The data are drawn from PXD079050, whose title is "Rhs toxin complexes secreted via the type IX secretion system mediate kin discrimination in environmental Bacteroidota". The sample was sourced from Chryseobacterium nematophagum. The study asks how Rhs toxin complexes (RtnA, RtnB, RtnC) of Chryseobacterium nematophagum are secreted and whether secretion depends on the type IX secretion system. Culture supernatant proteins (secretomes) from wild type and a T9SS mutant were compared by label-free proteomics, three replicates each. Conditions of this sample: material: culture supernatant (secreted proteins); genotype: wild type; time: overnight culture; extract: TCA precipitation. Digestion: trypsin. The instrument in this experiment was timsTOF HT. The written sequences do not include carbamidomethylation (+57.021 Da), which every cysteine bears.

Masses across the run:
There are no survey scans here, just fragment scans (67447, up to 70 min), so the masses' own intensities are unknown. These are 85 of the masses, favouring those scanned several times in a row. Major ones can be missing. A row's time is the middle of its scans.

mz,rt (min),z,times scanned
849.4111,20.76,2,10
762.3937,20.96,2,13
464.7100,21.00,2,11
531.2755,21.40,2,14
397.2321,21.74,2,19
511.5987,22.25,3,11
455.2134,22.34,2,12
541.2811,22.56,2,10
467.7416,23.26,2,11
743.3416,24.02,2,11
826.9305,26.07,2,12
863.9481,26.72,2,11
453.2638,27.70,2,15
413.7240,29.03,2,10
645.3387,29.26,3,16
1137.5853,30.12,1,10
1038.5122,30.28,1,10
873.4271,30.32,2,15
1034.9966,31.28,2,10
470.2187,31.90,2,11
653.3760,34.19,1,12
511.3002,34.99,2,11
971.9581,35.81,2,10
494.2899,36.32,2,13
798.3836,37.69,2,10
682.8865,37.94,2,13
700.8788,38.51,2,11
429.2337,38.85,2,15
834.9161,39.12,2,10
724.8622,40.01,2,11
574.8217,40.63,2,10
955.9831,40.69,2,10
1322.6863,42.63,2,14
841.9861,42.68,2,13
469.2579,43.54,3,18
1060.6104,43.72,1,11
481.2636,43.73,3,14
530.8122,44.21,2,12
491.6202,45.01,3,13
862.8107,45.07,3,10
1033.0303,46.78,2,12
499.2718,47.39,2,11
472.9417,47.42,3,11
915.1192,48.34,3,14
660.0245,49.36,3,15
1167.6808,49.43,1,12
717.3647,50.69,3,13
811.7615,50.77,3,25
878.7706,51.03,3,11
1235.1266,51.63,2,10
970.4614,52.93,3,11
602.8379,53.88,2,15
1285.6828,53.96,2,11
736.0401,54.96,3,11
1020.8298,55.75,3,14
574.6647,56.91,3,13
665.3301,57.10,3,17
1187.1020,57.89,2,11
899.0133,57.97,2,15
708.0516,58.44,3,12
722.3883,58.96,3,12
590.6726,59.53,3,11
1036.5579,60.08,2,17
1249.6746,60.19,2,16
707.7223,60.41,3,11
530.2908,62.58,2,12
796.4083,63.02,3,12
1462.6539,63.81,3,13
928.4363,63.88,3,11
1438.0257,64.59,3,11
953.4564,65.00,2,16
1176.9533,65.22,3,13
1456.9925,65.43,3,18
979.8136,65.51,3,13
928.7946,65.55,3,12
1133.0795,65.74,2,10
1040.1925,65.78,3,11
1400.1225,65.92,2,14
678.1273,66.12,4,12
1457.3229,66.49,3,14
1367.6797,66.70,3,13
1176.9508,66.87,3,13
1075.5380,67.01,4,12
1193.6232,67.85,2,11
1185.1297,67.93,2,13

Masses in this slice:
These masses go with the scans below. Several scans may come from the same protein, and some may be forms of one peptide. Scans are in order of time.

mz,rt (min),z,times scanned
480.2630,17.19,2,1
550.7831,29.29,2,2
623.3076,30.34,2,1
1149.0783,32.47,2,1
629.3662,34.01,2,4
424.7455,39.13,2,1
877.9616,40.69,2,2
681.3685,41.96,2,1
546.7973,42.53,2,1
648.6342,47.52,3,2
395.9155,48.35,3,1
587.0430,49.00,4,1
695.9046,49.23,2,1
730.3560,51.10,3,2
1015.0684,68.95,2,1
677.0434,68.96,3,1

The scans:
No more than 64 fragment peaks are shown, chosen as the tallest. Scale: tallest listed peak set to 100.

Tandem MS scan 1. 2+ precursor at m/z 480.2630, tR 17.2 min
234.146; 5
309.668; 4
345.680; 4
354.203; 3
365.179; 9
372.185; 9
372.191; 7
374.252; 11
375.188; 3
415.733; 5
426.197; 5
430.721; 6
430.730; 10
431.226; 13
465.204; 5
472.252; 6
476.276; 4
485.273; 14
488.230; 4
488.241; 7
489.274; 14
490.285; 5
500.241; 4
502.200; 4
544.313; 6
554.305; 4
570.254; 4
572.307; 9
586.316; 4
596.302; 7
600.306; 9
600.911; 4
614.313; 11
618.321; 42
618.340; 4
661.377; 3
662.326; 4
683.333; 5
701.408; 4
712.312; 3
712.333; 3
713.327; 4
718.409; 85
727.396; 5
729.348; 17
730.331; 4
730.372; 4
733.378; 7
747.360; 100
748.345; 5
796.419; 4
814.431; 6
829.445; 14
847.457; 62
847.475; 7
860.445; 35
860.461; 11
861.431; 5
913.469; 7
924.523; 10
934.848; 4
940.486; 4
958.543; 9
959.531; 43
Candidate sequences: unknown

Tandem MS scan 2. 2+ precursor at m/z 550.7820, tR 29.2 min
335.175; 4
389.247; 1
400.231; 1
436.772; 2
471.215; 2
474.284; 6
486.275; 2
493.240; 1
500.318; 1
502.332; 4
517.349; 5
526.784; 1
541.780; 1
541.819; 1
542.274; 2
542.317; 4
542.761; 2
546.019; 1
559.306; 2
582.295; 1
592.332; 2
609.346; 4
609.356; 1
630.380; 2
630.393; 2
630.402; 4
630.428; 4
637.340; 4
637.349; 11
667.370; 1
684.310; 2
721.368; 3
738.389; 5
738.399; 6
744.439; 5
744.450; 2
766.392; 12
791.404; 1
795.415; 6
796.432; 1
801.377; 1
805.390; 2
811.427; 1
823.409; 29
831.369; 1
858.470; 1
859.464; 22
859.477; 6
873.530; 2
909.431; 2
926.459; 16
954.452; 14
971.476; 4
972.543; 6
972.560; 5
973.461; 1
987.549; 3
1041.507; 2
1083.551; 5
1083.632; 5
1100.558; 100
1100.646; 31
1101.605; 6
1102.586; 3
Candidate sequences: {"RIFGYEGMK": "99%"}
Protein: DinB family protein (D1632_12825, A0A3M7L6W8)
Explained peaks: {"prec": 1100.558, "b7": 823.409, "y8-H2O": 926.459, "b8": 954.452, "b6": 766.392, "b5": 637.349, "b4": 474.284, "a6": 738.399, "a7": 795.415, "y3": 335.175, "b7-H2O": 805.390, "prec-NH3++": 542.274, "y6": 684.310, "a5": 609.356, "y7": 831.369, "b3-NH3": 400.231, "prec-H2O++": 541.780}

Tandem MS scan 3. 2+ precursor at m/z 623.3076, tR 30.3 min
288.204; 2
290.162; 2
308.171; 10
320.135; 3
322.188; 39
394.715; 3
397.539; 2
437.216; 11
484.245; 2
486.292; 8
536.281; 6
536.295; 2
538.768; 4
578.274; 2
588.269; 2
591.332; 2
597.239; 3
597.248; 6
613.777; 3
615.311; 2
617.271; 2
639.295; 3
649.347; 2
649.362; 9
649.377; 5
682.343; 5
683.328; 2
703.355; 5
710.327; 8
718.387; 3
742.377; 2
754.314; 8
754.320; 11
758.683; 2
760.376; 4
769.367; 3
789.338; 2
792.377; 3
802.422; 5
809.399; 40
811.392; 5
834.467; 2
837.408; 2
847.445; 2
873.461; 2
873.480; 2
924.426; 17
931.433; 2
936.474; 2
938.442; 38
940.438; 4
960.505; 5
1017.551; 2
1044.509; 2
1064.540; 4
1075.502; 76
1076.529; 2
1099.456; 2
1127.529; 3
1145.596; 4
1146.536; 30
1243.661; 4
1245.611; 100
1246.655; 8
Candidate sequences: {"VAHECIVDFR": "99%"}
Protein: glycine dehydrogenase (aminomethyl-transferring) (gcvP, A0A3M7TGG4)
Explained peaks: {"prec": 1245.611, "y8": 1075.502, "b7": 809.399, "y2": 322.188, "y7": 938.442, "y9": 1146.536, "b8": 924.426, "b4": 437.216, "b3": 308.171, "y5": 649.362, "b6": 710.327, "b5": 597.248, "y4": 536.281, "y6-NH3": 792.377, "b3-H2O": 290.162}

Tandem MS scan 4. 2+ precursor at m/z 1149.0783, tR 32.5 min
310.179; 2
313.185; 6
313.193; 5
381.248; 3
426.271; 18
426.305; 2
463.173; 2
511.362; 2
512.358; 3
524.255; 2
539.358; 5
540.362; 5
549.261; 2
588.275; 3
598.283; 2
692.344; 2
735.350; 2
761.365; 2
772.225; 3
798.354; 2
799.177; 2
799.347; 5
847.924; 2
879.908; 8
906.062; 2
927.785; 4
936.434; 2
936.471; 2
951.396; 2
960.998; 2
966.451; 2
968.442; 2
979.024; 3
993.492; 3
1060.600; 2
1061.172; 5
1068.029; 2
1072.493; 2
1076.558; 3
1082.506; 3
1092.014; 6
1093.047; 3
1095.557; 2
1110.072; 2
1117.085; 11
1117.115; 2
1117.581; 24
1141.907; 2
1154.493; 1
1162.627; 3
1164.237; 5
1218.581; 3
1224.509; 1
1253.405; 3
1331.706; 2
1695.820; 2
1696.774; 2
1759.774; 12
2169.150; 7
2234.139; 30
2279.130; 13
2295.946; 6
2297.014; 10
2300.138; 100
Candidate sequences: {"NVVLIPQSAHGTNPASAAM[Oxidation]AGM[Oxidation]K": "60%"}
Protein: glycine dehydrogenase (aminomethyl-transferring) (gcvP, A0A3M7TGG4), if the peptide is right
Explained peaks: {"b4": 426.271, "y18++": 879.908, "b3": 313.185, "b5": 539.358, "b21-H2O++": 993.492, "a5": 511.362, "y19++": 936.434, "y10": 966.451, "y8": 798.354, "b13": 1331.706}

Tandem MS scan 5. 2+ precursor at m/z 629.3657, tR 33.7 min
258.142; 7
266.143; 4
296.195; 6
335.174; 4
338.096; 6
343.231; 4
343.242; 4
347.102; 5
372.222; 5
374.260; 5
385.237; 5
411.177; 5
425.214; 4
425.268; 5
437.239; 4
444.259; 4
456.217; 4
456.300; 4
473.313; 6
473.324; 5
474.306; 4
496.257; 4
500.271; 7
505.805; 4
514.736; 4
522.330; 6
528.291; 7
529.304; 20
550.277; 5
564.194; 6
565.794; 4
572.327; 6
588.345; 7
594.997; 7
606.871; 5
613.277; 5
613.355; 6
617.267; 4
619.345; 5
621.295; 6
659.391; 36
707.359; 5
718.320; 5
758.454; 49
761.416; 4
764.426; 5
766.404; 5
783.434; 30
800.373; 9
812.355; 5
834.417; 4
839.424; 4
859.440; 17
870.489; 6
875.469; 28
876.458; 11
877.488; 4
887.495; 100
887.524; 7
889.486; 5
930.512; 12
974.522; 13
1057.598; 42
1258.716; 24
Candidate sequences: {"SLGIEVADVAKR": "99%"}
Protein: glycine dehydrogenase (aminomethyl-transferring) (gcvP, A0A3M7TGG4)
Explained peaks: {"y8": 887.495, "y7": 758.454, "y10": 1057.598, "y6": 659.391, "y10++": 529.304, "b3": 258.142, "b5": 500.271, "y5": 588.345, "y4": 473.324, "y8++": 444.259, "y4-NH3": 456.300}

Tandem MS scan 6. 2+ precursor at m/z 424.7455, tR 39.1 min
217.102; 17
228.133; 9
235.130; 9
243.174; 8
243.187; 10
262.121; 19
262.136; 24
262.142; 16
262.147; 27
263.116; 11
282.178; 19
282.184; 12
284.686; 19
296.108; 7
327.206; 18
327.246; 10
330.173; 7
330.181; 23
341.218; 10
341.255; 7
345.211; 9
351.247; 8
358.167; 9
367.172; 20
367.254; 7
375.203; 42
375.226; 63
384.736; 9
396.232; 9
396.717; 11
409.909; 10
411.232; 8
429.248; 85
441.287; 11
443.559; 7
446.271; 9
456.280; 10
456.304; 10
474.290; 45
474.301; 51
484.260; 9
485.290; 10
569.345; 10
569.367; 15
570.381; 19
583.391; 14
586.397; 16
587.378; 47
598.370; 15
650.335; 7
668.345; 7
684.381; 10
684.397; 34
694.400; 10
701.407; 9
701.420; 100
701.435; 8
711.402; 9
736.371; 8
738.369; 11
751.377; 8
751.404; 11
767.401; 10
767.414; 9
Candidate sequences: {"FNLDVLK": "80%"}
Protein: Tetratricopeptide repeat protein (D1632_15140, A0A3M7L804), if the peptide is right
Explained peaks: {"y6": 701.420, "y5": 587.378, "y4": 474.290, "b3": 375.203, "y6-NH3": 684.397, "b2": 262.121, "y5-H2O": 569.367, "y4-H2O": 456.280, "b6-H2O": 684.381, "y2-NH3": 243.174, "y3-H2O": 341.255}

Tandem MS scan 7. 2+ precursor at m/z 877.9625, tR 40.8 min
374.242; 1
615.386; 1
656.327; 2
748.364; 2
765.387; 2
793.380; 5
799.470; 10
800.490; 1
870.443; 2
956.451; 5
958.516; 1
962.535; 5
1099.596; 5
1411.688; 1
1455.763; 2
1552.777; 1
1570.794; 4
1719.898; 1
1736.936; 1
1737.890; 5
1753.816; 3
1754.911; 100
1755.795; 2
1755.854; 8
Candidate sequences: {"ALDENLHYPSLQNLK": "99%"}
Protein: DinB family protein (D1632_12825, A0A3M7L6W8)
Explained peaks: {"prec": 1754.911, "y7": 799.470, "b8": 956.451, "b7": 793.380, "y9": 1099.596, "y8": 962.535, "y13": 1570.794, "y12": 1455.763, "b6": 656.327, "b13++": 748.364, "y13-H2O": 1552.777, "y3": 374.242, "y5": 615.386}

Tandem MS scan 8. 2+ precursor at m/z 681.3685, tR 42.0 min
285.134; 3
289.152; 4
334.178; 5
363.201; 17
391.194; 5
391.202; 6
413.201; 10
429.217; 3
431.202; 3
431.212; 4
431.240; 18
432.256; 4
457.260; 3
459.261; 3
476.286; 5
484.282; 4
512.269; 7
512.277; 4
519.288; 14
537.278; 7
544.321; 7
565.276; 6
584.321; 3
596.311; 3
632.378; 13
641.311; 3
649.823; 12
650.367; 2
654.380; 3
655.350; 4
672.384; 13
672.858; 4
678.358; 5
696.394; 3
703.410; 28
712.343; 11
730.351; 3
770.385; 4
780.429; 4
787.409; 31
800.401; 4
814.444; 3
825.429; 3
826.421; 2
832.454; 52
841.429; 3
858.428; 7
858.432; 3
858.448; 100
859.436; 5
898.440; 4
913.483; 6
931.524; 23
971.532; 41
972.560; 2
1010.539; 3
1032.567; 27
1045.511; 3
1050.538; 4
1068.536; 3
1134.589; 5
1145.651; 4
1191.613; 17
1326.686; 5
Candidate sequences: {"GLGYIADQIHFK": "99%"}
Protein: glycine dehydrogenase (aminomethyl-transferring) (gcvP, A0A3M7TGG4)
Explained peaks: {"y7": 858.448, "y8": 971.532, "y6": 787.409, "y3": 431.240, "a4": 363.201, "y10": 1191.613, "y5": 672.384, "y4": 544.321, "b9-H2O": 913.483, "b4": 391.194, "y9": 1134.589, "int LGY": 334.178, "y5-NH3": 655.350, "prec-NH3++": 672.858, "b8-H2O": 800.401, "b10-H2O": 1050.538, "y6-NH3": 770.385, "b10": 1068.536, "y10++": 596.311, "y7-NH3": 841.429, "int HF": 285.134}

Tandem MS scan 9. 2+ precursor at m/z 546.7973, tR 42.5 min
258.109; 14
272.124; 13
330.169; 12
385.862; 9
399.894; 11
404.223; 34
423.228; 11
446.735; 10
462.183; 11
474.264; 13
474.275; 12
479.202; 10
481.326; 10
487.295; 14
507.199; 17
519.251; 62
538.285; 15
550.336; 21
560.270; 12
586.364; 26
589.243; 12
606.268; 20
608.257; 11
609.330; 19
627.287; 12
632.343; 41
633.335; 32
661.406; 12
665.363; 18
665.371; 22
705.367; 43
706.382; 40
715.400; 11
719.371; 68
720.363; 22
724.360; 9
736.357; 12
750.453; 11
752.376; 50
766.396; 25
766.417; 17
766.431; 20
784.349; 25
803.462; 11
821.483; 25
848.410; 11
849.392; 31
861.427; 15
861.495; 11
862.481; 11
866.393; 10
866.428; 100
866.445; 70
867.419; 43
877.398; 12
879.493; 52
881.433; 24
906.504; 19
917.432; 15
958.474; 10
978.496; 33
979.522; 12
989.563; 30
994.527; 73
Candidate sequences: unknown

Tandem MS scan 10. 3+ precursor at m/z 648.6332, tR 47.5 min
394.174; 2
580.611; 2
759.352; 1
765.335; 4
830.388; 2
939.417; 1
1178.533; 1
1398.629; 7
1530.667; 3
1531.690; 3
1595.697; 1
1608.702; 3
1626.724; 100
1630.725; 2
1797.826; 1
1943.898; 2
Candidate sequences: {"FGIPMGYGGPHAAFFSCK": "90%"}
Protein: glycine dehydrogenase (aminomethyl-transferring) (gcvP, A0A3M7TGG4)
Explained peaks: {"y15": 1626.724, "y13": 1398.629, "y14++": 765.335, "y15-H2O": 1608.702, "y7": 830.388, "prec": 1943.898, "y3": 394.174, "y16+++": 580.611, "y11": 1178.533, "y6": 759.352}

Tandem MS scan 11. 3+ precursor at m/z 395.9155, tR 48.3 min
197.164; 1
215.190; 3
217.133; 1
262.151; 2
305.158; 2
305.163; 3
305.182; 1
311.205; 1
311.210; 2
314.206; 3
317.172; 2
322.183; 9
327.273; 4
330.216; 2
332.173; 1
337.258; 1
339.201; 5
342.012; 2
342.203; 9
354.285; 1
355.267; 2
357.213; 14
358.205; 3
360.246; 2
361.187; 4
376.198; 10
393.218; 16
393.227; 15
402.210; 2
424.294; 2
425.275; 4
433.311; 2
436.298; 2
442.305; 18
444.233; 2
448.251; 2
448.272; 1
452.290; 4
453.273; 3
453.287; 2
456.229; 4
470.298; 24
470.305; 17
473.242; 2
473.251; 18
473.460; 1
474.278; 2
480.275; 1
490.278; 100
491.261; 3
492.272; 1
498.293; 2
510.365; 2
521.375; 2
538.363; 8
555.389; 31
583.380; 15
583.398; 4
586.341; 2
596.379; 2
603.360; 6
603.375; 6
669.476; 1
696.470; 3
Candidate sequences: {"KLDIIIPAFR": "99%"}
Protein: DinB family protein (D1632_12825, A0A3M7L6W8)
Explained peaks: {"y4": 490.278, "a5": 555.389, "b4": 470.298, "y4-NH3": 473.251, "a4": 442.305, "b5": 583.380, "y3": 393.227, "b3": 357.213, "y3-NH3": 376.198, "int LDI": 342.203, "y2": 322.183, "y5": 603.360, "b3-H2O": 339.201, "b4-H2O": 452.290, "y2-NH3": 305.163, "b4-NH3": 453.273, "b6": 696.470, "y5-NH3": 586.341}

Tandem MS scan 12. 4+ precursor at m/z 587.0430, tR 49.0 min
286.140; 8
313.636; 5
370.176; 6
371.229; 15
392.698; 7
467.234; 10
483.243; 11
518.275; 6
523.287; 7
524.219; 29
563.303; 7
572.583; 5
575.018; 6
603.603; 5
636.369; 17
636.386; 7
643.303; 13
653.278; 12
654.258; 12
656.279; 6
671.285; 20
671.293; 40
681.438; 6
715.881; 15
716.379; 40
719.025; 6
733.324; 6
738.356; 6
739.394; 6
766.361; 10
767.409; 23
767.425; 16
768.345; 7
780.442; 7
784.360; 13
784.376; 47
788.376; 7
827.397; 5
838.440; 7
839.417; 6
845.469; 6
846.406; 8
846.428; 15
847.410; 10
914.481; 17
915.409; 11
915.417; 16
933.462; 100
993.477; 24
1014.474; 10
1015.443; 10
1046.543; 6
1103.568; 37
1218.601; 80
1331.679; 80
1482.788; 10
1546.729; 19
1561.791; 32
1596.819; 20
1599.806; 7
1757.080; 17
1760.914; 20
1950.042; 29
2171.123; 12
Candidate sequences: {"GHSQNFLMVLDGISEEDAVKR": "98%"}
Protein: DinB family protein (D1632_12825, A0A3M7L6W8)
Explained peaks: {"y8": 933.462, "y11": 1218.601, "y12": 1331.679, "b7": 784.376, "b6": 671.293, "y10": 1103.568, "y14": 1561.791, "b5": 524.219, "b8": 915.417, "y13++": 715.881, "y7": 846.428, "b6-H2O": 653.278, "b6-NH3": 654.258, "y8++": 467.234, "b7-H2O": 766.361, "b9": 1014.474, "int LDG": 286.140, "b7++": 392.698, "y9": 1046.543}
Another precursor seems to contribute: YDNRPSLFMLGVGYK, charge 3, m/z 587.30; its peaks: y5 523.287, y6 636.369, b6 733.324, y7 767.409, b7 846.406, y8 914.481, b8 993.477, y14 1596.819

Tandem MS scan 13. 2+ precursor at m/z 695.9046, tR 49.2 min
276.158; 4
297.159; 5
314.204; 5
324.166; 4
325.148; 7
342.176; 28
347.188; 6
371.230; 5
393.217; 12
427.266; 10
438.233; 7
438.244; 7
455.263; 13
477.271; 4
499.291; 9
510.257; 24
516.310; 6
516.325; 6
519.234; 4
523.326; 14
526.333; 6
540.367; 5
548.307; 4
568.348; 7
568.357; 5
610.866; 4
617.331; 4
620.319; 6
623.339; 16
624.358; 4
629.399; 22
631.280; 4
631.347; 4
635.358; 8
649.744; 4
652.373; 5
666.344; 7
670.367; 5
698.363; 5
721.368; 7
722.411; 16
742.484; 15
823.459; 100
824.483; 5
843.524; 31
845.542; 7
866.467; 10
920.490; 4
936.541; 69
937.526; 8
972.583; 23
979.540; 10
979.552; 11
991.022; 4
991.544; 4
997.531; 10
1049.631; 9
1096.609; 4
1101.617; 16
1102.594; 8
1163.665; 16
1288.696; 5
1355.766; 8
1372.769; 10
Candidate sequences: {"LNNLITVIYAEK": "99%"}
Protein: Response regulator (D1631_15670, A0A3M7TI96)
Explained peaks: {"y7": 823.459, "y8": 936.541, "b3": 342.176, "y4": 510.257, "y5": 623.339, "y10": 1163.665, "y6": 722.411, "b4": 455.263, "a4": 427.266, "y9": 1049.631, "b4-NH3": 438.233, "b5": 568.348, "b3-NH3": 325.148, "y9-H2O++": 516.310, "y3": 347.188, "b6-NH3": 652.373, "y2": 276.158, "int TVIY": 477.271, "b3-H2O": 324.166}

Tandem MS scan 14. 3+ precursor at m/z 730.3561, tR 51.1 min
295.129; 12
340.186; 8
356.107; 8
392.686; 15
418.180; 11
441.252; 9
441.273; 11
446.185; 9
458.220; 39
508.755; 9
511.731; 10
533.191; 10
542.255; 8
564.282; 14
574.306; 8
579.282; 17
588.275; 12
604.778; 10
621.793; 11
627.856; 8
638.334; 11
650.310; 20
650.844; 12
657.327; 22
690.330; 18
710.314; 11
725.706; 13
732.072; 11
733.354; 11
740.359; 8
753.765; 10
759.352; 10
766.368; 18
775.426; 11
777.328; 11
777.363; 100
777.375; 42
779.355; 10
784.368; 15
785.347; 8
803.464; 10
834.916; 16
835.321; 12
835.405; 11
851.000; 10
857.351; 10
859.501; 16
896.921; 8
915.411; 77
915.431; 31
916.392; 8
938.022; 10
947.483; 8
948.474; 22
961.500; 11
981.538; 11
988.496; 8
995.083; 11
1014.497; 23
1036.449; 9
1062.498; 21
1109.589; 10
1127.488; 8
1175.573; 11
Against scan 12, the neutral mass is about 156.10 Da lighter. Recurring here: that scan's b7, b8 and b9. Moved by the same mass: scan 12's y7 to 690.330 (y6 here), y8 to 777.363 (y7 here), y10 to 947.483 (y9 here), y11 to 1062.498 (y10 here), y12 to 1175.573 (y11 here).
Candidate sequences: {"GHSQNFLMVLDGISEEDAVK": "90%"}
Protein: DinB family protein (D1632_12825, A0A3M7L6W8)
Explained peaks: {"y7": 777.363, "b8": 915.411, "b9": 1014.497, "y10": 1062.498, "b12++": 650.310, "b7-H2O": 766.368, "y6": 690.330, "y11-H2O++": 579.282, "b7++": 392.686, "b7": 784.368, "b10++": 564.282, "b11++": 621.793, "y11": 1175.573, "y7-H2O": 759.352, "y9": 947.483}

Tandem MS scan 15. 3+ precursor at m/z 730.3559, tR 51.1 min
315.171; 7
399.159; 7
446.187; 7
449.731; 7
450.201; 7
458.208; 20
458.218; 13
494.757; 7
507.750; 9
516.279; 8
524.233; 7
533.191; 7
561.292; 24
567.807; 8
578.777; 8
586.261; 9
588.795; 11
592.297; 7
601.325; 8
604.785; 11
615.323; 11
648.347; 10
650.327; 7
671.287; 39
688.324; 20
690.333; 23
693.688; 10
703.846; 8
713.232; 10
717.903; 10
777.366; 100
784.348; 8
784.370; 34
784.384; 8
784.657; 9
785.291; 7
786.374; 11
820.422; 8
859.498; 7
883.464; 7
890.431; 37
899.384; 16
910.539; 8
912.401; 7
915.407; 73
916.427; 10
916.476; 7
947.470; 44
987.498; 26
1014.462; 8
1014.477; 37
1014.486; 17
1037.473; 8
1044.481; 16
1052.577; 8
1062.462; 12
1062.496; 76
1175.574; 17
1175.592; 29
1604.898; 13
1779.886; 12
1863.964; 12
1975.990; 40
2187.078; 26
The same precursor as scan 14 and at about the same time. The peaks in common include scan 14's b7, b8, b9, y6, y7, y9, y10 and y11.
Candidate sequences: {"GHSQNFLMVLDGISEEDAVK": "99%"}
Protein: DinB family protein (D1632_12825, A0A3M7L6W8)
Explained peaks: {"y7": 777.366, "y10": 1062.496, "b8": 915.407, "y9": 947.470, "b6": 671.287, "y8": 890.431, "b7": 784.370, "y5": 561.292, "y6": 690.333, "b8++": 458.208, "b9": 1014.486, "y11": 1175.574, "y10-H2O": 1044.481, "y16": 1779.886, "b9++": 507.750}

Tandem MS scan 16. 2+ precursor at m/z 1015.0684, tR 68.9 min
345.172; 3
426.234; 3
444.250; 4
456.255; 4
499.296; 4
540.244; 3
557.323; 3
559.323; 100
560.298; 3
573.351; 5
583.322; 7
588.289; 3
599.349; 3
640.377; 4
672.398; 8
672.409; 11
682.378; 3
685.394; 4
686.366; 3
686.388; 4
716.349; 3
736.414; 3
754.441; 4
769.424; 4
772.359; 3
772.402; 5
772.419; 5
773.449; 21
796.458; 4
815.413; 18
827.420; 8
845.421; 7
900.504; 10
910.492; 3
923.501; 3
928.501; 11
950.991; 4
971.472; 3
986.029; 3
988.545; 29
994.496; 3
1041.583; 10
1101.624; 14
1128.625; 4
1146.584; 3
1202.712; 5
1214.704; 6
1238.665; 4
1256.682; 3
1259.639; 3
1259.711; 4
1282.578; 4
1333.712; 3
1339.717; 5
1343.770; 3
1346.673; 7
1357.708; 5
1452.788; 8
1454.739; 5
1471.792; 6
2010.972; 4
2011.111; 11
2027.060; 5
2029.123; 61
Candidate sequences: {"IGVSSIEELLSQTIPSSIR": "99%"}
Protein: glycine dehydrogenase (aminomethyl-transferring) (gcvP, A0A3M7TGG4)
Explained peaks: {"y5": 559.323, "prec": 2029.123, "y9": 988.545, "y7": 773.449, "b8": 815.413, "y10": 1101.624, "b9": 928.501, "y6": 672.409, "a9": 900.504, "b10": 1041.583, "b14-H2O": 1452.788, "y11": 1214.704, "b13-H2O": 1339.717, "b13": 1357.708, "b11": 1128.625, "b5": 444.250, "b12-H2O": 1238.665, "b5-H2O": 426.234, "b9-H2O": 910.492, "y12": 1343.770, "b6": 557.323, "b7": 686.366, "y11-NH3++": 599.349, "b12": 1256.682}
Another precursor seems to contribute: SVTLGNLSSATTYYVWIR, charge 2, m/z 1016.03; its peaks: y4 573.351, y5 736.414, b8 772.419, y10 1259.639, y11 1346.673

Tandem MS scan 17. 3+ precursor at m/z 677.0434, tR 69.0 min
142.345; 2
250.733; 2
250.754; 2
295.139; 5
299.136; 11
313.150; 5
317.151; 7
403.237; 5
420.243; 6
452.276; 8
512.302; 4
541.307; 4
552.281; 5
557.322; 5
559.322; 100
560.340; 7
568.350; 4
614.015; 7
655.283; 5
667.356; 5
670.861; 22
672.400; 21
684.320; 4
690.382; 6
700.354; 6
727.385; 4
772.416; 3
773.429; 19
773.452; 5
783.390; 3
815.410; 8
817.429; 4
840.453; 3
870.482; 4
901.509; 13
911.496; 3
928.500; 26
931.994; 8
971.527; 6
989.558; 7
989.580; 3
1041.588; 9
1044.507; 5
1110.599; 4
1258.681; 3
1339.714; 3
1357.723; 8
The same neutral mass as scan 16, at another charge and at about the same time. Recurring here: scan 16's b6, b8, b9, b10, b13, y5, y6 and y7.
Candidate sequences: {"IGVSSIEELLSQTIPSSIR": "90%"}
Protein: glycine dehydrogenase (aminomethyl-transferring) (gcvP, A0A3M7TGG4)
Explained peaks: {"y5": 559.322, "b9": 928.500, "y6": 672.400, "y8": 901.509, "b10": 1041.588, "b8": 815.410, "b13": 1357.723, "y9-NH3": 971.527, "y7": 773.452, "b6": 557.322, "y5-H2O": 541.307, "b11-H2O": 1110.599, "b13-H2O": 1339.714}

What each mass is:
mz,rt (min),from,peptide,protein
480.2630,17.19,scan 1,unlabelled,-
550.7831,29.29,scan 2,RIFGYEGMK,DinB family protein (A0A3M7L6W8)
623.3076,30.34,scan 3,VAHECIVDFR,gcvP
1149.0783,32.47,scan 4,NVVLIPQSAHGTNPASAAM[Oxidation]AGM[Oxidation]K (uncertain),"gcvP, if the peptide is right"
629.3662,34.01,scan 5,SLGIEVADVAKR,gcvP
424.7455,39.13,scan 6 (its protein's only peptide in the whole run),FNLDVLK (uncertain),"Tetratricopeptide repeat protein (A0A3M7L804), if the peptide is right (rests on one peptide)"
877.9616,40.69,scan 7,ALDENLHYPSLQNLK,DinB family protein (A0A3M7L6W8)
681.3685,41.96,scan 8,GLGYIADQIHFK,gcvP
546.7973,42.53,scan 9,unlabelled,-
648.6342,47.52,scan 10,FGIPMGYGGPHAAFFSCK,gcvP
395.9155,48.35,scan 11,KLDIIIPAFR,DinB family protein (A0A3M7L6W8)
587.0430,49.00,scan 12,GHSQNFLMVLDGISEEDAVKR,DinB family protein (A0A3M7L6W8)
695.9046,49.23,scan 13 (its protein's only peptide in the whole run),LNNLITVIYAEK,Response regulator (A0A3M7TI96) (rests on one peptide)
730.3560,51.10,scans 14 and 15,GHSQNFLMVLDGISEEDAVK,DinB family protein (A0A3M7L6W8)
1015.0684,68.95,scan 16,IGVSSIEELLSQTIPSSIR,gcvP
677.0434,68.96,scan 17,IGVSSIEELLSQTIPSSIR,gcvP

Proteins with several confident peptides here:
- Scans 2, 7, 11, 12, 14 and 15: 5 peptides of DinB family protein (D1632_12825, A0A3M7L6W8). These scans cover residues 8-38, 81-95 and 157-165 of its 174 residues.
- Scans 3, 5, 8, 10, 16 and 17: 5 peptides of glycine dehydrogenase (aminomethyl-transferring) (gcvP, A0A3M7TGG4). These scans cover residues 25-43, 269-286, 352-363, 804-813 and 817-828 of its 952 residues. Scan 4 may belong here too.